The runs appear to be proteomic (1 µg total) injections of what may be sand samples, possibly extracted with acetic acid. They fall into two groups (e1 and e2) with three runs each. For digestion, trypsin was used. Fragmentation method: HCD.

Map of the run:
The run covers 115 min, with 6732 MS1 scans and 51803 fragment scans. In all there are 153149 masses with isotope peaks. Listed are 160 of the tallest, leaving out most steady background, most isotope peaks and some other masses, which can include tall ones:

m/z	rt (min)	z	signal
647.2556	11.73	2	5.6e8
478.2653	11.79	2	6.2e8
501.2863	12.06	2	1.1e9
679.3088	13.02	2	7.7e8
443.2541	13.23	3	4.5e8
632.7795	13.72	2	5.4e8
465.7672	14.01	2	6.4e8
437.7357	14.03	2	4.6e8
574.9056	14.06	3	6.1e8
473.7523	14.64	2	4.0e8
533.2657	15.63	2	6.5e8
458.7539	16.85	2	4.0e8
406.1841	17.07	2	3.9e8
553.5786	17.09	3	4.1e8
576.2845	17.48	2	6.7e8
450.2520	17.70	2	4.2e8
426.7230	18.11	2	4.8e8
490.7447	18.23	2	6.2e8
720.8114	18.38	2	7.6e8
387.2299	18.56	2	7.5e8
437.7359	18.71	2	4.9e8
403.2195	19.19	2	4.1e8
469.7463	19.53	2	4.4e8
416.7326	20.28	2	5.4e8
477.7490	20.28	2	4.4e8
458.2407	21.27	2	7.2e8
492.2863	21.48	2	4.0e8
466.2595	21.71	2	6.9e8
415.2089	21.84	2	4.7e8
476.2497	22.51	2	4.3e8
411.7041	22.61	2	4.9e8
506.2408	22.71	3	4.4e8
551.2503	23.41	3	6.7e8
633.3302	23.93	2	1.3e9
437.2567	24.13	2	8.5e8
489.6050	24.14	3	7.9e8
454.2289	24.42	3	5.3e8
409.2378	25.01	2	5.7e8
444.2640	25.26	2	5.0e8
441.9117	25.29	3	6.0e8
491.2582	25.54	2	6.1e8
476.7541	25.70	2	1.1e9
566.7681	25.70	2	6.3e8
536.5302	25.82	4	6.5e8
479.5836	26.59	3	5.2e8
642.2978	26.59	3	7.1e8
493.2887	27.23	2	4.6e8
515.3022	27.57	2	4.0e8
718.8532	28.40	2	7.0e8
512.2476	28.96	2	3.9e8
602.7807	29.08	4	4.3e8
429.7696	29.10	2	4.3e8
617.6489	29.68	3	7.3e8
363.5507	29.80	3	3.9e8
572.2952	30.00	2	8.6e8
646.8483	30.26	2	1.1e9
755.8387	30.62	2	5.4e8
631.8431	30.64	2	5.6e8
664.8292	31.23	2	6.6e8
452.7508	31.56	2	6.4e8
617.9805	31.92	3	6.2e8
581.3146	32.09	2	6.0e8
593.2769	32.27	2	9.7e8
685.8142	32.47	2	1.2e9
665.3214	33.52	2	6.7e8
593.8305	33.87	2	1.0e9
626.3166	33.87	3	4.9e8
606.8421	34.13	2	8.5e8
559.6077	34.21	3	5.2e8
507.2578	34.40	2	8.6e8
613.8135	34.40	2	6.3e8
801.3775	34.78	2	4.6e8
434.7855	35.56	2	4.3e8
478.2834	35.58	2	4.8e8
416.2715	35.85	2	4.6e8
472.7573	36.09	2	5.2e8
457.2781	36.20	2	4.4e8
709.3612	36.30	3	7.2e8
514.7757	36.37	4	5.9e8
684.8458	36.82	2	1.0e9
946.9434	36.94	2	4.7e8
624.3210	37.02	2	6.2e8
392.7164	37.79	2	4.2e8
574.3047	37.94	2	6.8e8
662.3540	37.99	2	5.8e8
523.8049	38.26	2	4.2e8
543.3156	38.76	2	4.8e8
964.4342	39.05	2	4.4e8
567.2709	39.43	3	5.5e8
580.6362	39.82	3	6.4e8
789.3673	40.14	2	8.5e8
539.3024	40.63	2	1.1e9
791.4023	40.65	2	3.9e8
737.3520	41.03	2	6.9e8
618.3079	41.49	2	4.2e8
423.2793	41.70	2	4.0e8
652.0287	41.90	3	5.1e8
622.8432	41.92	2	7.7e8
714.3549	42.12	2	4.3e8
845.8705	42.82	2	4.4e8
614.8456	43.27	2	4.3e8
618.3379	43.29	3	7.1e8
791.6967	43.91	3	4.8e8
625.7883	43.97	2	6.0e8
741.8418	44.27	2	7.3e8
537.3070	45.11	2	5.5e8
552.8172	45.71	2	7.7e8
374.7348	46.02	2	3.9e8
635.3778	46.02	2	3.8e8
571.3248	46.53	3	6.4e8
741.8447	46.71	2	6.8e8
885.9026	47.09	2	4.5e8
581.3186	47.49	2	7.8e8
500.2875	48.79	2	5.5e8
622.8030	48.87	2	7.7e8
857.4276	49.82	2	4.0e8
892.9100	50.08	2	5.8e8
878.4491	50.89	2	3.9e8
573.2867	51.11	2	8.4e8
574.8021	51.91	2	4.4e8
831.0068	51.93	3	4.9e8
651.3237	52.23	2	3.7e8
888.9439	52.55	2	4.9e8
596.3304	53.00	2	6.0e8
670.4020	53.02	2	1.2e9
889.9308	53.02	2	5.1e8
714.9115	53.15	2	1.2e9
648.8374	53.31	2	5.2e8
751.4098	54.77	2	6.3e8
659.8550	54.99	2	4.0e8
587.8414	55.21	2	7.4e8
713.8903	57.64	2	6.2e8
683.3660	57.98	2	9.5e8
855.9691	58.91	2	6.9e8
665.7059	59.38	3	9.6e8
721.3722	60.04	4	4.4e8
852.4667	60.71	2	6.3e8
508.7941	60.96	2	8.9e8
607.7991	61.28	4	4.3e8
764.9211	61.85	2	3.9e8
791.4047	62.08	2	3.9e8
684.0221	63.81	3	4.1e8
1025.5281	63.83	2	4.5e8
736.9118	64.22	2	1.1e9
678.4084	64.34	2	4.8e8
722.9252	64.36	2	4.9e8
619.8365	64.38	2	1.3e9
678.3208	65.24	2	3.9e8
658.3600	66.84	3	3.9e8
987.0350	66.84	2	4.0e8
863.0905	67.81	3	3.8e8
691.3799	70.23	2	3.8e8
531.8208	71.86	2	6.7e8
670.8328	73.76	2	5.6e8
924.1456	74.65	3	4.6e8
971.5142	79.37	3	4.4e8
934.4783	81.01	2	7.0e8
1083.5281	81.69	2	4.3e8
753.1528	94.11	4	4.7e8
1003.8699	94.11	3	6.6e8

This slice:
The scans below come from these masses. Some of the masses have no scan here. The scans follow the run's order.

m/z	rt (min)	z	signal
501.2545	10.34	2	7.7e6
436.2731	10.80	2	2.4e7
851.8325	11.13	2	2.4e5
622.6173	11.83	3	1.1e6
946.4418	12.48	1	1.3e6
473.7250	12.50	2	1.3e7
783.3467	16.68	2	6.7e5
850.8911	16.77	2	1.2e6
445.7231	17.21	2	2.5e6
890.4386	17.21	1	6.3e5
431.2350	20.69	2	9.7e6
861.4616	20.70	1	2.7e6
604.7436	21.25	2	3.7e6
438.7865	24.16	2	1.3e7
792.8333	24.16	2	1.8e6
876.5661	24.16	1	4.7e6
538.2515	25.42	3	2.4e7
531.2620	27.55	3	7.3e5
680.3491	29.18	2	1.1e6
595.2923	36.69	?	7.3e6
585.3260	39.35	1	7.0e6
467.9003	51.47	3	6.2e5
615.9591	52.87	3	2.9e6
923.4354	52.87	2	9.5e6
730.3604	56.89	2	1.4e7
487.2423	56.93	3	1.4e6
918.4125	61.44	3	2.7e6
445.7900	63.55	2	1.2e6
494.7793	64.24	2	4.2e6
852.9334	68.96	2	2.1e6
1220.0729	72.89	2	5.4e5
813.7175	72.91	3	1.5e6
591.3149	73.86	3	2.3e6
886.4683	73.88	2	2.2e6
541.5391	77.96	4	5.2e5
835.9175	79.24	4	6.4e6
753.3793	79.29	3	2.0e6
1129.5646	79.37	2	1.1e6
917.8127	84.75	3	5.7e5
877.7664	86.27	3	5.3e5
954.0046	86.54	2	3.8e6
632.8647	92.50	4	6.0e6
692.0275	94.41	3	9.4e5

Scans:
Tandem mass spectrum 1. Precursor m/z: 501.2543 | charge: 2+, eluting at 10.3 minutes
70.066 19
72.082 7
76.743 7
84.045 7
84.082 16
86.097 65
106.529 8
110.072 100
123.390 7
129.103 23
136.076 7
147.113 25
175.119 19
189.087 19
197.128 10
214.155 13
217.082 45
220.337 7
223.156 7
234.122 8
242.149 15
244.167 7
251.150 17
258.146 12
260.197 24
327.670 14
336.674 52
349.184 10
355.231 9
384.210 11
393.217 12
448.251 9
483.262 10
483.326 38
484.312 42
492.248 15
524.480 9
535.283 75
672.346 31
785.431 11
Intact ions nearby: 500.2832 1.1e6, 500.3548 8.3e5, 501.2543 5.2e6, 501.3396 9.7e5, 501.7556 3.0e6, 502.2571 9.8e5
Peptide matches:
- SELHSVSSR (confidence 99%)
Peak assignments:
immonium H 110.072
y5+ 535.283
immonium L/I 86.097
y6++ 336.674
b2+ 217.082
y6+ 672.346
a2+ 189.087
y1+ 175.119
int(LH) 251.150
precursor-H2O++ 492.248
y6-H2O++ 327.670
y7++ 393.217
y7+ 785.431
y7-H2O++ 384.210
y3+ 349.184
y4+ 448.251
immonium E-H2O 84.045
int(LH-CO) 223.156
immonium V 72.082

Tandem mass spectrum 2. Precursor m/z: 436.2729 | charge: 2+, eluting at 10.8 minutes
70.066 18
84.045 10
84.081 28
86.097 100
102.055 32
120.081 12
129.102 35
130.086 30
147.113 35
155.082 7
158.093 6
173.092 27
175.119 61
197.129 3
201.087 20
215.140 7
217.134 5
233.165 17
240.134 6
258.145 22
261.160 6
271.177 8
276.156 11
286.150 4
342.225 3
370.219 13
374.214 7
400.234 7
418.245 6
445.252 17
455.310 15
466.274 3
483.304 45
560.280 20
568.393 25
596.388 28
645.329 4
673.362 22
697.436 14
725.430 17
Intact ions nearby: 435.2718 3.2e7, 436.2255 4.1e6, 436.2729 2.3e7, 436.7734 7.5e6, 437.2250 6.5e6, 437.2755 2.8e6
Peptide matches:
- RGGVIIEK (confidence 98%)
Peak assignments:
immonium L/I 86.097
b5+ 483.304
y1-H2O+ 129.102
y1+ 147.113
immonium E 102.055
y1-NH3+ 130.086
immonium K-NH3 84.081
b6+ 596.388
a6+ 568.393
y2-H2O+ 258.145
b7+ 725.430
a5+ 455.310
a7+ 697.436
b4+ 370.219
y2+ 276.156
immonium E-H2O 84.045
b5-NH3+ 466.274
a4+ 342.225

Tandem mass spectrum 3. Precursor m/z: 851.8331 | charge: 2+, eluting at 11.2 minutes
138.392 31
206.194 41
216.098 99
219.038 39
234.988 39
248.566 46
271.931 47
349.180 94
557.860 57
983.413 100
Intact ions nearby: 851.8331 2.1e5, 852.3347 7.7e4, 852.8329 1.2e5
Peptide matches:
- SQESC[+57.0215]QNC[+57.0215]C[+57.0215]SISSR (confidence 50%)
- something else (confidence 50%)
Peak assignments:
y8+ 983.413
b2+ 216.098
y3+ 349.180

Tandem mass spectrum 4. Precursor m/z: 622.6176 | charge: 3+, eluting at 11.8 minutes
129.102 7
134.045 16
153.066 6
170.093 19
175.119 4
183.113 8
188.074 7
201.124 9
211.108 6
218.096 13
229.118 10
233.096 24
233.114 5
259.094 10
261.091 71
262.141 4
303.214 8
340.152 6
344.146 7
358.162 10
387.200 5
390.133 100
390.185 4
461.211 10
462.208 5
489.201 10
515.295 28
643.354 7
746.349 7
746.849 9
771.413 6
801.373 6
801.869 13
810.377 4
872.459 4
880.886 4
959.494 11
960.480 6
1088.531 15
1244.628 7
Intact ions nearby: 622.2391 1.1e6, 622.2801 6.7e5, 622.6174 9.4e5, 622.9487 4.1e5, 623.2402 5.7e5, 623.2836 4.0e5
Peptide matches:
- NMQSC[+57.0215]GVESTQQPDRK isolated at M+1 (confidence 99%)
Peak assignments:
y4+ 515.295
y9+ 1088.531
a2+ 218.096
y14-NH3++ 801.869
y8+ 959.494
y13++ iso1 746.849
y2+ 303.214
y11+ 1244.628
y1-H2O+ 129.102
y13++ 746.349
y5+ 643.354
y6+ 771.413
y14-H2O++ 801.373
y7+ 872.459
y14++ 810.377

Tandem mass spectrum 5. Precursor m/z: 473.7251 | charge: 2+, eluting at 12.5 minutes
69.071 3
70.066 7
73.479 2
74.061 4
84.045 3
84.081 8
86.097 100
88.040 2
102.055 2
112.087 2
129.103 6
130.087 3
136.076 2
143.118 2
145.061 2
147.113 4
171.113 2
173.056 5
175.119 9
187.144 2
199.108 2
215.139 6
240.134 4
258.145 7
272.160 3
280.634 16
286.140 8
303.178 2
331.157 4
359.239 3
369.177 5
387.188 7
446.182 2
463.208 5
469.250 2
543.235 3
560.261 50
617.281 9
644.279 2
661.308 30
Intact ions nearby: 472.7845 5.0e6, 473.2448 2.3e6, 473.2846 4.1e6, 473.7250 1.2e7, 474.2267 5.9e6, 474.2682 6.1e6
Peptide matches:
- DGITPC[+57.0215]QR (confidence 99%)
Peak assignments:
immonium L/I 86.097
y4+ 560.261
y5+ 661.308
y4++ 280.634
y1+ 175.119
b3+ 286.140
b4+ 387.188
immonium P 70.066
a3+ 258.145
int(IT) 215.139
b4-H2O+ 369.177
b2+ 173.056
y3+ 463.208
y5++ 331.157
immonium T 74.061
immonium Q-NH3 84.045
y4-NH3+ 543.235
int(GIT) 272.160
immonium R-NH3 112.087
int(IT-CO) 187.144
a1+ 88.040
int(GI) 171.113
int(GI-CO) 143.118
int(TP) 199.108
y2+ 303.178
a2+ 145.061
y3-NH3+ 446.182

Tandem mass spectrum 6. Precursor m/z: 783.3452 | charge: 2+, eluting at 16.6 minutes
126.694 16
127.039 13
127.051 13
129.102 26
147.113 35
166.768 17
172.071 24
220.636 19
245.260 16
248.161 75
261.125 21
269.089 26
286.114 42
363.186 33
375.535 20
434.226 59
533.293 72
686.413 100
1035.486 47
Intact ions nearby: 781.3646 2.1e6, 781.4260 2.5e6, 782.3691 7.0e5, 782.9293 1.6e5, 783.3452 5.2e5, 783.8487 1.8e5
Peptide matches:
- NGNSGTDNC[+57.0215]IVADTK (confidence 99%)
Peak assignments:
y2+ 248.161
y5+ 533.293
y4+ 434.226
y9+ 1035.486
b3+ 286.114
y1+ 147.113
y3+ 363.186
b3-NH3+ 269.089
y1-H2O+ 129.102
b2+ 172.071

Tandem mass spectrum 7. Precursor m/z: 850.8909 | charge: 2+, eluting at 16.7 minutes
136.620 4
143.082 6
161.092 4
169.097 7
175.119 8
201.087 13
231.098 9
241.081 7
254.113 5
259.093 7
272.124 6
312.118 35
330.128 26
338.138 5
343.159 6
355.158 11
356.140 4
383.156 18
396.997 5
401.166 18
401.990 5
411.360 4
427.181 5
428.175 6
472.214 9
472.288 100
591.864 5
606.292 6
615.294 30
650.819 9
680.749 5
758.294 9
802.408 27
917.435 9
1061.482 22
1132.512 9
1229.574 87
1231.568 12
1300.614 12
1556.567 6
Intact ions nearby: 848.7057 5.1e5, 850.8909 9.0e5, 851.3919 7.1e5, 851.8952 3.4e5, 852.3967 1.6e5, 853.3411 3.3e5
Peptide matches:
- EEAAAPAGSN[+0.9840]GSADPTVR (confidence 99%)
Peak assignments:
y4+ 472.288
y13+ 1229.574
b3-H2O+ 312.118
y13++ 615.294
y8+ 802.408
b3+ 330.128
y11+ 1061.482
b4+ 401.166
b4-H2O+ 383.156
int(EA) 201.087
y14+ 1300.614
y14++ 650.819
y9+ 917.435
y12+ 1132.512
a2+ 231.098
y1+ 175.119
int(AP) 169.097
b2+ 259.093
b2-H2O+ 241.081
int(PAGSN[+0.9840]) 428.175
int(EAAA) 343.159
y13-H2O++ 606.292
int(EAA) 272.124
int(AA) 143.082
int(EAA-H2O) 254.113

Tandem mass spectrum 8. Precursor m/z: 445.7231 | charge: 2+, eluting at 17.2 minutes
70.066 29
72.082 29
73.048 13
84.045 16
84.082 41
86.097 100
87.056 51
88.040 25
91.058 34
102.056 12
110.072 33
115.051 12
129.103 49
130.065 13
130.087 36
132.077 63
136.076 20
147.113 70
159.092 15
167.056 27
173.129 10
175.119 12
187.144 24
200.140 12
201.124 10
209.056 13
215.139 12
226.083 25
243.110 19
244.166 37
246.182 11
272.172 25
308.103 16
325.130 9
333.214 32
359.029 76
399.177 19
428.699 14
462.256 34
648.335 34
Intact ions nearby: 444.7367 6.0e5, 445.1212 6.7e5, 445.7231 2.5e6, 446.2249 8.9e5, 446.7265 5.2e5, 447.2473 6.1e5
Peptide matches:
- NQWESVK (confidence 99%)
Peak assignments:
y1+ 147.113
a1+ 87.056
y1-H2O+ 129.103
immonium K-NH3 84.082
y1-NH3+ 130.087
y4+ 462.256
y5+ 648.335
y3+ 333.214
immonium V 72.082
b2-NH3+ 226.083
b2+ 243.110
immonium E-H2O 84.045
immonium W 159.092
immonium E 102.056
y2+ 246.182

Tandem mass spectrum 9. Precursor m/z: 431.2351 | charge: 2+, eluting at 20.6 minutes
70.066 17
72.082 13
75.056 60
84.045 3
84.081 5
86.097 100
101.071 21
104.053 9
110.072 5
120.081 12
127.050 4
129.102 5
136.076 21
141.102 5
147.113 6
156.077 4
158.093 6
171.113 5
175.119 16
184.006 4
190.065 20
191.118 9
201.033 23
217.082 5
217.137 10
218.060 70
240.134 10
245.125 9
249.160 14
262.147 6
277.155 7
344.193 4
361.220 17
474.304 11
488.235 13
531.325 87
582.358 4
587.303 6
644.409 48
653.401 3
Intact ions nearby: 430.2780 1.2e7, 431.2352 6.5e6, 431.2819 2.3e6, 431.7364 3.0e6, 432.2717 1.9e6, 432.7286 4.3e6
Peptide matches:
- GC[+57.0215]IGIVSR (confidence 99%)
Peak assignments:
immonium L/I 86.097
y5+ 531.325
b2+ 218.060
y6+ 644.409
a2+ 190.065
y3+ 361.220
y1+ 175.119
immonium V 72.082
y4+ 474.304
y2-NH3+ 245.125
y1-NH3+ 158.093
int(IG) 171.113
y3-NH3+ 344.193

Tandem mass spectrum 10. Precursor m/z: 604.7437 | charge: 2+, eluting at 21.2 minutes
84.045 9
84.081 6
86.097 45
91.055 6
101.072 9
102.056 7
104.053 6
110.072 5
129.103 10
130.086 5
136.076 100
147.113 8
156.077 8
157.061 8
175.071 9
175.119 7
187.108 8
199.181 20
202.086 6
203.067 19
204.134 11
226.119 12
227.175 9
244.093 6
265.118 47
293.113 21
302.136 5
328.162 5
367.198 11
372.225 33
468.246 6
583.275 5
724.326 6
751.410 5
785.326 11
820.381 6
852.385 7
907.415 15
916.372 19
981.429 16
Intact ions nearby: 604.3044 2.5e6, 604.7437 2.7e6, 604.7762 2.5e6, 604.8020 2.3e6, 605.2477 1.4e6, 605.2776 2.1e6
Peptide matches:
- YEMSDDTYGK (confidence 99%)
Peak assignments:
immonium Y 136.076
a2+ 265.118
b2+ 293.113
y8+ 916.372
y7+ 785.326
y2+ 204.134
y3+ 367.198
y1-H2O+ 129.103
immonium E-H2O 84.045
y2-NH3+ 187.108
y1+ 147.113
immonium E 102.056
immonium M 104.053
y4+ 468.246
immonium K-NH3 84.081
y5+ 583.275
y1-NH3+ 130.086
Likely co-fragmented peptide: SDVSDEGFPQK, charge 2, m/z 604.78; its peaks: b2+ 203.067, b3+ 302.136, y3+ 372.225, y7+ 820.381, y8+ 907.415

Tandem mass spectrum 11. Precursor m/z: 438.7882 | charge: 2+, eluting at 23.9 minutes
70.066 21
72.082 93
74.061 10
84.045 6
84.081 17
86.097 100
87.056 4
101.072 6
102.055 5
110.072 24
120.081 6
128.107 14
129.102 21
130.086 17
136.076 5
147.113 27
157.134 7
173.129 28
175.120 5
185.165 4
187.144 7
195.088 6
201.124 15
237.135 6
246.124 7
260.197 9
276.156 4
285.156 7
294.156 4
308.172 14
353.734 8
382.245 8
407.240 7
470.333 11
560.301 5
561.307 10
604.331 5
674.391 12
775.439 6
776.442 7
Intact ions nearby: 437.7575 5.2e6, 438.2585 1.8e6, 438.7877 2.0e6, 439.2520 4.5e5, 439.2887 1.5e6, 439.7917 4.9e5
Peptide matches:
- LGHVPILK (confidence 98%)
Peak assignments:
immonium L/I 86.097
immonium V 72.082
y1+ 147.113
immonium H 110.072
immonium P 70.066
y1-H2O+ 129.102
immonium K-NH3 84.081
y1-NH3+ 130.086
b3+ 308.172
y4+ 470.333
y2+ 260.197
y7++ 382.245
y6++ 353.734
b4+ 407.240
int(HV) 237.135
int(GH) 195.088
int(GHV) 294.156

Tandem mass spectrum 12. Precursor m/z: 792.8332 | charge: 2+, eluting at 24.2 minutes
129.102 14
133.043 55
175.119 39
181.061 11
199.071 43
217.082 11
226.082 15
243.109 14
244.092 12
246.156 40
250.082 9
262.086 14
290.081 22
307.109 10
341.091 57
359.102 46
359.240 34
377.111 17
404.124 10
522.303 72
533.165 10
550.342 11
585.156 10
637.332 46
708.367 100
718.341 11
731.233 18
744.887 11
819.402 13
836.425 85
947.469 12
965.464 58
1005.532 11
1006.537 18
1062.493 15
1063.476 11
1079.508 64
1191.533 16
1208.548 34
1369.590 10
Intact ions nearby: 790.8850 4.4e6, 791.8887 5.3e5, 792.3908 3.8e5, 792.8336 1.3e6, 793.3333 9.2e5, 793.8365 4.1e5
Peptide matches:
- ESC[+57.0215]ENEQADYLAR (confidence 99%)
Peak assignments:
y6+ 708.367
y7+ 836.425
y4+ 522.303
y9+ 1079.508
y8+ 965.464
immonium C(cam) 133.043
b3-H2O+ 359.102
y5+ 637.332
b2-H2O+ 199.071
y2+ 246.156
y1+ 175.119
y3+ 359.240
y10+ 1208.548
int(C[+57.0215]E) 290.081
b6-H2O+ 731.233
b3+ 377.111
y10-NH3+ 1191.533
int(EN-H2O) 226.082
y9-NH3+ 1062.493
int(C[+57.0215]E-CO) 262.086
y7-NH3+ 819.402
int(EN) 244.092
b2+ 217.082
int(C[+57.0215]EN) 404.124
int(C[+57.0215]ENE) 533.165

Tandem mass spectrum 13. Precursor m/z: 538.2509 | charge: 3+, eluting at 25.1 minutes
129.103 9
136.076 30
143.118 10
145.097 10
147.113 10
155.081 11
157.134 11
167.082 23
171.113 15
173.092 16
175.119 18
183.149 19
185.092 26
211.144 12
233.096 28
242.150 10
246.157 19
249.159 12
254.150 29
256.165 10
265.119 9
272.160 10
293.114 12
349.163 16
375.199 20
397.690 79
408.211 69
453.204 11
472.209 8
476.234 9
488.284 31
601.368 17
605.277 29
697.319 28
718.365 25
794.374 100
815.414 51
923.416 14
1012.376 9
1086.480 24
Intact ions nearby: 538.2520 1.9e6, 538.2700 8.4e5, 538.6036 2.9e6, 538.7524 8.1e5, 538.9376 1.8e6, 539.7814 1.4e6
Peptide matches:
- GQEHEMDGQLIEAR (confidence 90%)
Peak assignments:
y4+ 488.284
y3+ 375.199
y2+ 246.157
y1+ 175.119
y5+ 601.368
b9+ 1012.376
Likely co-fragmented peptide: ATVAAIYEPPQHC[+57.0215]R, charge 3, m/z 538.27; its peaks: b2+ 173.092, b3+ 272.160, y3+ 472.209, y5+ 697.319, y6+ 794.374, y7+ 923.416, y8+ 1086.480

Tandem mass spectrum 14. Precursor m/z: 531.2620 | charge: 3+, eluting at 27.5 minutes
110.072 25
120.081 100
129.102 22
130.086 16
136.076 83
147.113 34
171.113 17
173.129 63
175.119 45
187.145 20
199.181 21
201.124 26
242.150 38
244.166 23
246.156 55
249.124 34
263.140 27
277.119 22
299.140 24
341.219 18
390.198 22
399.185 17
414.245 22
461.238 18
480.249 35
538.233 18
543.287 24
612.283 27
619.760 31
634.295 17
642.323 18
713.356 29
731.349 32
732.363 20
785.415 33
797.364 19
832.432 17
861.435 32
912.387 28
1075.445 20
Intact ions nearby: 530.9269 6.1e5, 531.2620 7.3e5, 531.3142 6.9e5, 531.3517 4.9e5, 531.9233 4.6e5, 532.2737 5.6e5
Peptide matches:
- QLVDEFQASGGVGER (confidence 60%)
- RPSATEAFPAEMQR isolated at M+1 (confidence 20%)
- something else (confidence 20%)
The evidence is split between these peptides.
Peak assignments (best match):
immonium F 120.081
y1+ 175.119
b2+ 242.150
b6+ 732.363
b3+ 341.219

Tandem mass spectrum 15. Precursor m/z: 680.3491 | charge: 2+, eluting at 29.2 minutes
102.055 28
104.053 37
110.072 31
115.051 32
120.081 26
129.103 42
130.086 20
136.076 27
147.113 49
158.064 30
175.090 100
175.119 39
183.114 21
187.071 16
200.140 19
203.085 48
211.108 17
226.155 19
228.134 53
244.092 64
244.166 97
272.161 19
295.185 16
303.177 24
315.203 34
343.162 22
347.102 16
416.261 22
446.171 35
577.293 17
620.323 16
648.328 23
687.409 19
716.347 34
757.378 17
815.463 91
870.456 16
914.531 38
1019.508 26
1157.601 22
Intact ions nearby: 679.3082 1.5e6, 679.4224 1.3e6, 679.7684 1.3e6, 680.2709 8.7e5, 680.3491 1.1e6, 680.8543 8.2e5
Peptide matches:
- CVGGEVGATSALAPK (confidence 99%)
Peak assignments:
a2+ 175.090
y2+ 244.166
y9+ 815.463
int(GGE) 244.092
int(VGA) 228.134
y1+ 147.113
b2+ 203.085
y1-H2O+ 129.103
y10+ 914.531
b5+ 446.171
y3+ 315.203
int(GG) 115.051
immonium E 102.055
int(VGGE) 343.162
y1-NH3+ 130.086
y7+ 687.409
y2-H2O+ 226.155
int(SAL) 272.161
int(GE) 187.071

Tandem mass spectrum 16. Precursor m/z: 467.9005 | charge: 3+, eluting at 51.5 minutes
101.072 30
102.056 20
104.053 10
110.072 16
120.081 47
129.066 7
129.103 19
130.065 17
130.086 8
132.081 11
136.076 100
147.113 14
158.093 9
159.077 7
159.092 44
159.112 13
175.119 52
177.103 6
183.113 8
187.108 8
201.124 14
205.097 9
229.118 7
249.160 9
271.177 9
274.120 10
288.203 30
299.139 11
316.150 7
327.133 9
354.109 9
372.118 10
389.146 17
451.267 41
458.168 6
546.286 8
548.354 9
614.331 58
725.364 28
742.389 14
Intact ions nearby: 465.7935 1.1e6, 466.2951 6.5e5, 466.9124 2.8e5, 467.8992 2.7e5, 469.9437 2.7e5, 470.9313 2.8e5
Peptide matches:
- WSDLSAQYYLR (confidence 99%)
Peak assignments:
immonium Y 136.076
y4+ 614.331
y1+ 175.119
immonium W 159.092
y3+ 451.267
immonium Q 101.072
y2+ 288.203
y5-NH3+ 725.364
b3+ 389.146
int(LS) 201.124
y5+ 742.389
int(YY-CO) 299.139
b2+ 274.120
int(YY) 327.133
y2-NH3+ 271.177
y1-NH3+ 158.093
int(LS-H2O) 183.113
int(SDL) 316.150
int(DL) 229.118
int(SA) 159.077

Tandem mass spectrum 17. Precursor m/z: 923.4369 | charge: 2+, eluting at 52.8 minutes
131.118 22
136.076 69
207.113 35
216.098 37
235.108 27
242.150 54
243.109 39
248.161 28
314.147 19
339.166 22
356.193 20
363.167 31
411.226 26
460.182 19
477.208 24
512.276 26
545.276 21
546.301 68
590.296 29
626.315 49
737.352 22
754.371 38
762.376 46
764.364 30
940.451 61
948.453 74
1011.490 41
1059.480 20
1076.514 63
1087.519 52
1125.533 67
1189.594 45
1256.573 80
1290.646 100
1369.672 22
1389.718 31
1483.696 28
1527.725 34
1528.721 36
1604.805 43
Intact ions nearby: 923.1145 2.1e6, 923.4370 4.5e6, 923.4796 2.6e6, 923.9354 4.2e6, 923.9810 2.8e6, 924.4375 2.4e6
Peptide matches:
- YAQNLMNAWQNTYTK (confidence 99%)
Peak assignments:
y10+ 1256.573
immonium Y 136.076
y9+ 1125.533
y7+ 940.451
y5+ 626.315
y8+ 1011.490
int(QN) 243.109
y6+ 754.371
int(NT) 216.098
a2+ 207.113
b3+ 363.167
b5+ 590.296
y2+ 248.161
y12+ 1483.696
b2+ 235.108
y4+ 512.276
y3+ 411.226
b4+ 477.208
y11+ 1369.672
y6-NH3+ 737.352
int(QNL) 356.193
int(AQN) 314.147
b4-NH3+ 460.182
Likely co-fragmented peptide: LQSQVTLQWTDGNTVR, charge 2, m/z 923.48; its peaks: b2+ 242.150, y5+ 546.301, y7+ 762.376, y8+ 948.453, y9+ 1076.514, y10+ 1189.594, y11+ 1290.646, y12+ 1389.718, y14+ 1604.805

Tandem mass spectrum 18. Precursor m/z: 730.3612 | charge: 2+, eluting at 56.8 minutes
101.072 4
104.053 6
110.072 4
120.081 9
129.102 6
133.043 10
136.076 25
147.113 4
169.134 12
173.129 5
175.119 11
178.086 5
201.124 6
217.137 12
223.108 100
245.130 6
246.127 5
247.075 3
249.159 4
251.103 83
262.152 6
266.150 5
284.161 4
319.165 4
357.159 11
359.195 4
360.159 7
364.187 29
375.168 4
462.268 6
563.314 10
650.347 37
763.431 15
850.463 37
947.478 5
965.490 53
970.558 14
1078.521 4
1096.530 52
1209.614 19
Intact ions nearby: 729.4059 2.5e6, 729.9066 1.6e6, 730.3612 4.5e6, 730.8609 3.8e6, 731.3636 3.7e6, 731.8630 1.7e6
Peptide matches:
- SYLMDSLSTSLSR (confidence 99%)
Peak assignments:
a2+ 223.108
b2+ 251.103
y9+ 965.490
y10+ 1096.530
y8+ 850.463
y6+ 650.347
b3+ 364.187
immonium Y 136.076
y11+ 1209.614
y7+ 763.431
int(LM-CO) 217.137
y1+ 175.119
y5+ 563.314
int(LMD) 360.159
y4+ 462.268
int(LM) 245.130
y2+ 262.152
immonium M 104.053
int(SL) 201.124
y9-H2O+ 947.478
int(SL-CO) 173.129
y10-H2O+ 1078.521
int(MD) 247.075

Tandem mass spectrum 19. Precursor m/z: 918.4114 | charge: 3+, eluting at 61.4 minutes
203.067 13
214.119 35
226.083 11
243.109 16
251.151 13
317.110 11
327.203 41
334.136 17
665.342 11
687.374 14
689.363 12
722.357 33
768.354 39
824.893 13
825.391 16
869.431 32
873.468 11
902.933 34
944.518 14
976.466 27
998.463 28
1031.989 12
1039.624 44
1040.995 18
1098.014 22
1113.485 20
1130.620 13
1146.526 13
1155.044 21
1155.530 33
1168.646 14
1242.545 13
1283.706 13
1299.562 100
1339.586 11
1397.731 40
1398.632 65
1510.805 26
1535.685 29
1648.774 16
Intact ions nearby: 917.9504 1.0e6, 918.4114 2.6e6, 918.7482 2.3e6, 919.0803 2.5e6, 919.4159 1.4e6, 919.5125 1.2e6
Peptide matches:
- SDNQNNEFGVLHVGEDEFGNTFQR (confidence 99%)
Peak assignments:
y11+ 1299.562
y12+ 1398.632
y13++ 768.354
y16++ 902.933
y6+ 722.357
y7+ 869.431
y13+ 1535.685
y8+ 998.463
y17++ 976.466
y19++ 1098.014
y20++ 1155.044
y9+ 1113.485
y18++ 1040.995
y14+ 1648.774
int(NQ) 243.109
y14++ iso1 825.391
y20-NH3++ 1146.526
y14++ 824.893
y10+ 1242.545
b2+ 203.067
int(LH) 251.151
y18-H2O++ 1031.989
b3+ 317.110
y5+ 665.342

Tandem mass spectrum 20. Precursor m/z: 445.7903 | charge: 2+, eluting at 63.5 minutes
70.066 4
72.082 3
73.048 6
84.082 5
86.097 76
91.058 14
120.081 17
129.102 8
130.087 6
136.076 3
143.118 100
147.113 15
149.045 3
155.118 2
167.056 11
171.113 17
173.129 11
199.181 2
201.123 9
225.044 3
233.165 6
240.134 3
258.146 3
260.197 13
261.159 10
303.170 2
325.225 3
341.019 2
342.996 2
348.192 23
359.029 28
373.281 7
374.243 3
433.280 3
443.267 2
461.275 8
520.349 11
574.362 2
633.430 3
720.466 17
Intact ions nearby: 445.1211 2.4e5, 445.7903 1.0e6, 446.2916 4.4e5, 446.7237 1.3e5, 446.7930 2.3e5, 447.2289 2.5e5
Peptide matches:
- GLSLFLLK (confidence 99%)
Peak assignments:
a2+ 143.118
immonium L/I 86.097
int(SLF) 348.192
y6+ 720.466
b2+ 171.113
immonium F 120.081
y1+ 147.113
y2+ 260.197
y4+ 520.349
int(LS-CO) 173.129
int(LF) 261.159
int(LS) 201.123
y1-H2O+ 129.102
int(LSLF) 461.275
y3+ 373.281
int(LF-CO) 233.165
y1-NH3+ 130.087
immonium K-NH3 84.082
y5+ 633.430
int(LFL) 374.243
b3+ 258.146
b3-H2O+ 240.134

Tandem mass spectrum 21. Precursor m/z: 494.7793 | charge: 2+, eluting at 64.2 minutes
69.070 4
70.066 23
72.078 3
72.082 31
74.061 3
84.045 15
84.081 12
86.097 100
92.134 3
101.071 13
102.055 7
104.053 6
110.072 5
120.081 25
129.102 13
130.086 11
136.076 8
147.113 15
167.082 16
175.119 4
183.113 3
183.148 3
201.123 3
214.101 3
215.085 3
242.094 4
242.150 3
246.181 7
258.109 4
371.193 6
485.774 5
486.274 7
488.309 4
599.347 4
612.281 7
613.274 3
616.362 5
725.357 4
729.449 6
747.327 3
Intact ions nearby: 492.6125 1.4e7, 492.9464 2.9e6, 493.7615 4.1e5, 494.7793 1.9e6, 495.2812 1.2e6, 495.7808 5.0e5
Peptide matches:
- QMLQEIVK (confidence 99%)
Peak assignments:
immonium L/I 86.097
immonium V 72.082
y1+ 147.113
immonium E-H2O 84.045
y1-H2O+ 129.102
a1+ 101.071
immonium K-NH3 84.081
y1-NH3+ 130.086
b5-H2O+ 612.281
immonium E 102.055
y2+ 246.181
immonium M 104.053
int(LQE) 371.193
y6+ 729.449
y5+ 616.362
precursor-H2O++ 485.774
int(QE) 258.109
y4+ 488.309
b2-H2O+ 242.094
int(LQ) 242.150

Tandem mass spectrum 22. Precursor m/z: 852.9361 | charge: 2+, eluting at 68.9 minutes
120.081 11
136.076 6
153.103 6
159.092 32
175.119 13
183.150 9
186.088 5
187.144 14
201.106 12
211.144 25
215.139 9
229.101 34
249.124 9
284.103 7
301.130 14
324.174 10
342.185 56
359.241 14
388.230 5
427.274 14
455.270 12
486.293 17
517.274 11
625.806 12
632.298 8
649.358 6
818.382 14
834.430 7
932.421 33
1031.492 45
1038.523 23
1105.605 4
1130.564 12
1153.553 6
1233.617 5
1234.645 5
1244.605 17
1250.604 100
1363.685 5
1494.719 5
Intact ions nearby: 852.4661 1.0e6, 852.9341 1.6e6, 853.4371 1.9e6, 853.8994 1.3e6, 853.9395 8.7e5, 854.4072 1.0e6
Peptide matches:
- IPMIPDGFSSVSDALR (confidence 99%)
Peak assignments:
y12+ 1250.604
b3+ 342.185
int(PM) 229.101
b2+ 211.144
y10+ 1038.523
a4+ 427.274
y3+ 359.241
y1+ 175.119
b4+ 455.270
int(PM-CO) 201.106
y12++ 625.806
immonium F 120.081
b3-H2O+ 324.174
a2+ 183.150
y8+ 834.430
y11+ 1153.553
y13+ 1363.685
y14+ 1494.719

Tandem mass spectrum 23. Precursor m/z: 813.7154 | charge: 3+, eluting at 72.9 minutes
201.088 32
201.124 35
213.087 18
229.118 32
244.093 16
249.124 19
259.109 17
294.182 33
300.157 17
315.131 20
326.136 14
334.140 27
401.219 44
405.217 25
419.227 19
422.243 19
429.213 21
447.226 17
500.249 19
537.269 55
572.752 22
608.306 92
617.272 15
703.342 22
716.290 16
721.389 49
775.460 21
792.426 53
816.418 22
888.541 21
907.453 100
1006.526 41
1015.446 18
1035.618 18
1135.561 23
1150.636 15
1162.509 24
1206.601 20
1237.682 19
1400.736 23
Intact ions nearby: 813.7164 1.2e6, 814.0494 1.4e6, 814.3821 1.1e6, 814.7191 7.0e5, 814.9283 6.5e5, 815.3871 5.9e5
Peptide matches:
- EFGIAGQNDTEAAEVDAIADQFK (confidence 99%)
Peak assignments:
y8+ 907.453
y5+ 608.306
y4+ 537.269
y7+ 792.426
y6+ 721.389
y9+ 1006.526
int(EV-CO) 201.124
y2+ 294.182
int(EA) 201.088
int(EV) 229.118
b3+ 334.140
y3-NH3+ 405.217
b11+ 1162.509
y10+ 1135.561
b7+ 703.342
b4-H2O+ 429.213
y11+ 1206.601
int(ADQ) 315.131
a4+ 419.227
b5-H2O+ 500.249
y3+ 422.243
a2+ 249.124
b10-H2O+ 1015.446
int(AEV) 300.157
b2-H2O+ 259.109
b4+ 447.226
int(DQ) 244.093

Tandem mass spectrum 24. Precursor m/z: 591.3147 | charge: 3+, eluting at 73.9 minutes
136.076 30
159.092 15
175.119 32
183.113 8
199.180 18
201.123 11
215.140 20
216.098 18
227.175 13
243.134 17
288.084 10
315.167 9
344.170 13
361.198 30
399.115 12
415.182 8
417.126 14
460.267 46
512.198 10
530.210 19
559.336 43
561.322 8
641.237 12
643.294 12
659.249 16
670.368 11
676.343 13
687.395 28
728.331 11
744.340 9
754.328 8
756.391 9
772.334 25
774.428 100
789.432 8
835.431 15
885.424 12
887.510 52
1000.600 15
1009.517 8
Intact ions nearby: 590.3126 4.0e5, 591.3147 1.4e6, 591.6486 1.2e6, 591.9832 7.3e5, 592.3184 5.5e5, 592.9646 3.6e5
Peptide matches:
- LEDGDELLLSQVVWR (confidence 99%)
Peak assignments:
y6+ 774.428
y7+ 887.510
y3+ 460.267
y4+ 559.336
y1+ 175.119
y2+ 361.198
y5+ 687.395
b7+ 772.334
a2+ 215.140
b5+ 530.210
int(SQ) 216.098
int(LL-CO) 199.180
b2+ 243.134
b6+ 659.249
immonium W 159.092
y8+ 1000.600
int(EDGD) 417.126
int(LL) 227.175
y2-NH3+ 344.170
b8+ 885.424
b6-H2O+ 641.237
y5-NH3+ 670.368
int(LS) 201.123
int(DGD) 288.084
b5-H2O+ 512.198
int(SQV) 315.167
a7+ 744.340
y13-H2O++ 756.391
b4+ 415.182
b7-H2O+ 754.328
int(LS-H2O) 183.113

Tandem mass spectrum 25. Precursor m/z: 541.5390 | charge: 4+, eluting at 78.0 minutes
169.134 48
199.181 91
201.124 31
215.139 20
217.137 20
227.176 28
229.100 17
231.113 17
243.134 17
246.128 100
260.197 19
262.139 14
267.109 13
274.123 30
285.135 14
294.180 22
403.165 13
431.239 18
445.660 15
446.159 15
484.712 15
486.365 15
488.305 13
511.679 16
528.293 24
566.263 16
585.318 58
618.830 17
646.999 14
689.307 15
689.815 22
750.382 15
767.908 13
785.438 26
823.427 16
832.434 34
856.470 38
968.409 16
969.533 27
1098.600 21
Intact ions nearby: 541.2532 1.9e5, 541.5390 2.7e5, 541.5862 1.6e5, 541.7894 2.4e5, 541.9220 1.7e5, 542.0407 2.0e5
Peptide matches:
- IIC[+57.0215]LEDLAHEIATVGPHFK (confidence 99%)
Peak assignments:
int(IC[+57.0215]-CO) 246.128
a2+ 199.181
y5+ 585.318
y8+ 856.470
y15++ 832.434
int(TV) 201.124
int(IC[+57.0215]) 274.123
b2+ 227.176
y9+ 969.533
y7+ 785.438
y4+ 528.293
y2+ 294.180
y10+ 1098.600
int(LE-CO) 215.139
y3+ 431.239
int(LE) 243.134
y15-H2O++ 823.427
int(HF) 285.135
int(C[+57.0215]LE) 403.165
int(HE) 267.109
y14++ 767.908

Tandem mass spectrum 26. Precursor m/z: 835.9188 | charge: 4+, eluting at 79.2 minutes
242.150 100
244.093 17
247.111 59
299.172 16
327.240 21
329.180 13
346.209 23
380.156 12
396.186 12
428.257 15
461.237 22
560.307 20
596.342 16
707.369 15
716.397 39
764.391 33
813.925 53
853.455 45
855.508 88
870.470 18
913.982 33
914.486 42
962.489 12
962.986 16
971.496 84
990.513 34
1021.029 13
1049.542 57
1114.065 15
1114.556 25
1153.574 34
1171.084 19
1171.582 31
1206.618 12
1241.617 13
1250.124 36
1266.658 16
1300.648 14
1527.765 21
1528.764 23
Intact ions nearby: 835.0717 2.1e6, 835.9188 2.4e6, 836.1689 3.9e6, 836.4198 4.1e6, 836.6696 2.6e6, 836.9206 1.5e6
Peptide matches:
- GLAIGNGC[+57.0215]VSANEGVDSLVNFLYHHGVVDQAK (confidence 99%)
Peak assignments:
b3+ 242.150
y17++ 971.496
y19++ 1049.542
y14++ 813.925
y8+ 853.455
y16++ iso1 914.486
y7+ 716.397
y23++ 1250.124
y9+ 990.513
y10+ 1153.574
y13++ 764.391
y16++ 913.982
y21++ iso1 1171.582
y13+ iso1 1528.764
y3+ 346.209
y4+ 461.237
y13+ 1527.765
y5+ 560.307
y21++ 1171.084
y15++ 870.470
int(NE) 244.093
y17-NH3++ 962.986
y11+ 1266.658
y20++ 1114.065
y12++ 707.369
y18++ 1021.029
y3-NH3+ 329.180
y23-NH3++ 1241.617
y17-H2O++ 962.489

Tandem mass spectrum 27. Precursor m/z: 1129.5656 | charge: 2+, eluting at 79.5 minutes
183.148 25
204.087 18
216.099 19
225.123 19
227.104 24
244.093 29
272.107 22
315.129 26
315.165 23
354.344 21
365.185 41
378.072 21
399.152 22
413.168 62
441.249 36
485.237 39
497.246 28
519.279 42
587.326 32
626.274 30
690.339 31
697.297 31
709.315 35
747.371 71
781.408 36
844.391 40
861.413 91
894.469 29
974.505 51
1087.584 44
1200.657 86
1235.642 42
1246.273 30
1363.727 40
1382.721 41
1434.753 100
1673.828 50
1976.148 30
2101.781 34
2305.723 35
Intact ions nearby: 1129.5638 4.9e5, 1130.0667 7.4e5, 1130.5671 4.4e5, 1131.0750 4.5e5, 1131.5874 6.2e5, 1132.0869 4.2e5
Peptide matches:
- AVANETGSFFFLINGPEVMSK (confidence 90%)
Peak assignments:
y8+ 861.413
y7+ 747.371
y9+ 974.505
y10+ 1087.584
y3+ 365.185
y8-NH3+ 844.391
y12-H2O+ 1363.727
b5+ 485.237
y6+ 690.339
b7-NH3+ 626.274
int(ANE) 315.129

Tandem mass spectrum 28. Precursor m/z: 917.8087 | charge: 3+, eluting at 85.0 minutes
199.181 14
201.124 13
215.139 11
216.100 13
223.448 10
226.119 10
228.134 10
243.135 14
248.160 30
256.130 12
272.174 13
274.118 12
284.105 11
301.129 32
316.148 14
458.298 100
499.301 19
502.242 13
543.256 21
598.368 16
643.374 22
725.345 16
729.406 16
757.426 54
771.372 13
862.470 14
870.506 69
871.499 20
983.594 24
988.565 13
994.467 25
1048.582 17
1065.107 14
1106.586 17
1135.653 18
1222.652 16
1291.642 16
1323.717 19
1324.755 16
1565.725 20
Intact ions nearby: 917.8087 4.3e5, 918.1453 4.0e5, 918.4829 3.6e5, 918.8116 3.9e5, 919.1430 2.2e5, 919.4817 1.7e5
Peptide matches:
- WNLELDGPSPGTEVSWLLNGQPLTK (confidence 90%)
Peak assignments:
y4+ 458.298
y8+ 870.506
y7+ 757.426
b2+ 301.129
y2+ 248.160
b9-H2O+ 994.467
y9+ 983.594
y6+ 643.374
b4+ 543.256
b15-NH3+ 1565.725
int(EVS) 316.148
int(LE) 243.135
b6+ 771.372
int(SW) 274.118
int(PGT) 256.130
int(LT) 215.139
b2-NH3+ 284.105
int(NL) 228.134
int(QP) 226.119

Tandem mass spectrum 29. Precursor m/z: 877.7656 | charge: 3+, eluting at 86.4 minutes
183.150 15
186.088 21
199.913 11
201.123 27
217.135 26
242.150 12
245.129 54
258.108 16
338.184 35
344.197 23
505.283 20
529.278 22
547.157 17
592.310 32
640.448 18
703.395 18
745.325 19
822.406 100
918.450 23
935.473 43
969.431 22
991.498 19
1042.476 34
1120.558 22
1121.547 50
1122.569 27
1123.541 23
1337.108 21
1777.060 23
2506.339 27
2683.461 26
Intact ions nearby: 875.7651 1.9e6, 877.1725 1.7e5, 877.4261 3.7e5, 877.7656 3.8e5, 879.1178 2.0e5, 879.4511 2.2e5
Peptide matches:
- NAPFVIYDEATSSLDAITESNIMK isolated at M+2 (confidence 90%)
Peak assignments:
y7+ 822.406
int(PF) 245.129
y10+ 1121.547
y8+ 935.473
y19-NH3++ 1042.476
y5+ 592.310
int(SL) 201.123
int(PF-CO) 217.135
int(PFV) 344.197
y8-NH3+ 918.450
b5+ 529.278
b2+ 186.088
y4+ 505.283

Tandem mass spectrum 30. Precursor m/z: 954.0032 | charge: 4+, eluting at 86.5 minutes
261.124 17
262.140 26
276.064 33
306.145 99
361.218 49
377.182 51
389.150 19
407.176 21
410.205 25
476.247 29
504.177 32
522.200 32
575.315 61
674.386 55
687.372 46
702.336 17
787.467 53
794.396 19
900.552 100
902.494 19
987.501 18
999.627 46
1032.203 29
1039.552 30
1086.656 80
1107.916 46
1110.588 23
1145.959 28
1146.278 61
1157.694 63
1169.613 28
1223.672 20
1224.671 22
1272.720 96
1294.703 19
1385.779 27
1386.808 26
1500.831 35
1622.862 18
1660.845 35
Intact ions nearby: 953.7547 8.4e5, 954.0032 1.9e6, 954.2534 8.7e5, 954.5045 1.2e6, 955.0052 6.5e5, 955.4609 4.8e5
Peptide matches:
- AAYALGGLGSGFADNREELIAIAQQALAHSNQVLVDK isolated at M+2 (confidence 80%)
- something else (confidence 20%)
Peak assignments:
b3+ 306.145
b4+ 377.182
y32+++ 1107.916
b33-NH3++ 1660.845
y9+ 1039.552
y29+++ 1032.203
y2+ 262.140
y10+ 1110.588
y11+ iso1 1224.671
y11+ 1223.672
y12+ 1294.703
y8+ 902.494

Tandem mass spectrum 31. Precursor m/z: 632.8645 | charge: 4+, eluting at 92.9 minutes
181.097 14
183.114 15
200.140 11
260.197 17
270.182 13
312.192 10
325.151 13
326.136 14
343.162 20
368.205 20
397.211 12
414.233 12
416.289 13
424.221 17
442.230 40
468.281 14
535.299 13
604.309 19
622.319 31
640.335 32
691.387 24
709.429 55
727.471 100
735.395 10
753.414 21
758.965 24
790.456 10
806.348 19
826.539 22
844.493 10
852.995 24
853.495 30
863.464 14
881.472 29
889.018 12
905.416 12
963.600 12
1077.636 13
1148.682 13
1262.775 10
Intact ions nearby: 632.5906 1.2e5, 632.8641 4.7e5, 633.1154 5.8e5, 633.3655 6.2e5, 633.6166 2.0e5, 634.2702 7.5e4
Peptide matches: no confident match

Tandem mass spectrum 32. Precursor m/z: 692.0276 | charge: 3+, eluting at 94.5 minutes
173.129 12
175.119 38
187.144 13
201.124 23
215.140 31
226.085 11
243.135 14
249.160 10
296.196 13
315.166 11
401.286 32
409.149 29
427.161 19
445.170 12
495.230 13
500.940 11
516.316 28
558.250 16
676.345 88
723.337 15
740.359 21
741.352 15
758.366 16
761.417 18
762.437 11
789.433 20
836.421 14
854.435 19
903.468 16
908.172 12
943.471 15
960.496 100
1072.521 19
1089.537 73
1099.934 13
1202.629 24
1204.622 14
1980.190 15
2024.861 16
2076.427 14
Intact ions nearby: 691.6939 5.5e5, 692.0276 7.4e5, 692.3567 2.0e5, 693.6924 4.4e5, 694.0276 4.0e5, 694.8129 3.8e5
Peptide matches:
- ENNSLVTIIEGNIC[+57.0215]DIIR isolated at M+1 (confidence 99%)
Peak assignments:
y8+ 960.496
y5+ 676.345
y9+ 1089.537
y1+ 175.119
y3+ 401.286
int(TI) 215.140
y4+ 516.316
y10+ 1202.629
int(SL) 201.124
b7-H2O+ 740.359
y6+ 789.433
b8-NH3+ 854.435
y9-NH3+ 1072.521
b4-H2O+ 427.161
y7+ 903.468
b5+ 558.250
b7+ 758.366
b7-NH3+ 741.352
y8-NH3+ 943.471
int(IE) 243.135
int(TI-CO) 187.144
b4+ 445.170
int(SL-CO) 173.129
b2-H2O+ 226.085
int(NSL) 315.166

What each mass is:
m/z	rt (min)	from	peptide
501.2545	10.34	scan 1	SELHSVSSR
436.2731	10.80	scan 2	RGGVIIEK
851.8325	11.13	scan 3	SQESC[+57.0215]QNC[+57.0215]C[+57.0215]SISSR (only a guess)
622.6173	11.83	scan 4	NMQSC[+57.0215]GVESTQQPDRK isolated at M+1
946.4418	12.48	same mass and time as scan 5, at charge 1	DGITPC[+57.0215]QR
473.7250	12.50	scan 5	DGITPC[+57.0215]QR
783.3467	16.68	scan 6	NGNSGTDNC[+57.0215]IVADTK
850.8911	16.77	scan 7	EEAAAPAGSN[+0.9840]GSADPTVR
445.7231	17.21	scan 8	NQWESVK
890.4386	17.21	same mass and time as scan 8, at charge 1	NQWESVK
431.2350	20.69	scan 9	GC[+57.0215]IGIVSR
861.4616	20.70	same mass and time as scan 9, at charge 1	GC[+57.0215]IGIVSR
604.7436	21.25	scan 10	YEMSDDTYGK
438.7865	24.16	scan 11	LGHVPILK
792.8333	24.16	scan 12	ESC[+57.0215]ENEQADYLAR
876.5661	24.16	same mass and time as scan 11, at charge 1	LGHVPILK
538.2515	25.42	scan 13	GQEHEMDGQLIEAR
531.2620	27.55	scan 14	QLVDEFQASGGVGER (uncertain)
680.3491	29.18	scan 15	CVGGEVGATSALAPK
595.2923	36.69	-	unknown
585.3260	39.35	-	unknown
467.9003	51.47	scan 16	WSDLSAQYYLR
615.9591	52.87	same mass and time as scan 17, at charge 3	YAQNLMNAWQNTYTK
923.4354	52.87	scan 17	YAQNLMNAWQNTYTK
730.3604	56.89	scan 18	SYLMDSLSTSLSR
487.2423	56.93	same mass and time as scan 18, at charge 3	SYLMDSLSTSLSR
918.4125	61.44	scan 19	SDNQNNEFGVLHVGEDEFGNTFQR
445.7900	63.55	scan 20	GLSLFLLK
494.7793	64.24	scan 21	QMLQEIVK
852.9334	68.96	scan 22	IPMIPDGFSSVSDALR
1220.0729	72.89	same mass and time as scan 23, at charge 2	EFGIAGQNDTEAAEVDAIADQFK
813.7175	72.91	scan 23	EFGIAGQNDTEAAEVDAIADQFK
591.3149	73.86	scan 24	LEDGDELLLSQVVWR
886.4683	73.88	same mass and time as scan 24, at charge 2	LEDGDELLLSQVVWR
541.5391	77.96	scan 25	IIC[+57.0215]LEDLAHEIATVGPHFK
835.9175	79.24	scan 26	GLAIGNGC[+57.0215]VSANEGVDSLVNFLYHHGVVDQAK
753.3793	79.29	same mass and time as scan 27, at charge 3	AVANETGSFFFLINGPEVMSK
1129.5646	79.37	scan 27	AVANETGSFFFLINGPEVMSK
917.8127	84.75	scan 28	WNLELDGPSPGTEVSWLLNGQPLTK
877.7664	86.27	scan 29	NAPFVIYDEATSSLDAITESNIMK isolated at M+2
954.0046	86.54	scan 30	AAYALGGLGSGFADNREELIAIAQQALAHSNQVLVDK isolated at M+2 (uncertain)
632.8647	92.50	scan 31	unknown
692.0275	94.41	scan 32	ENNSLVTIIEGNIC[+57.0215]DIIR isolated at M+1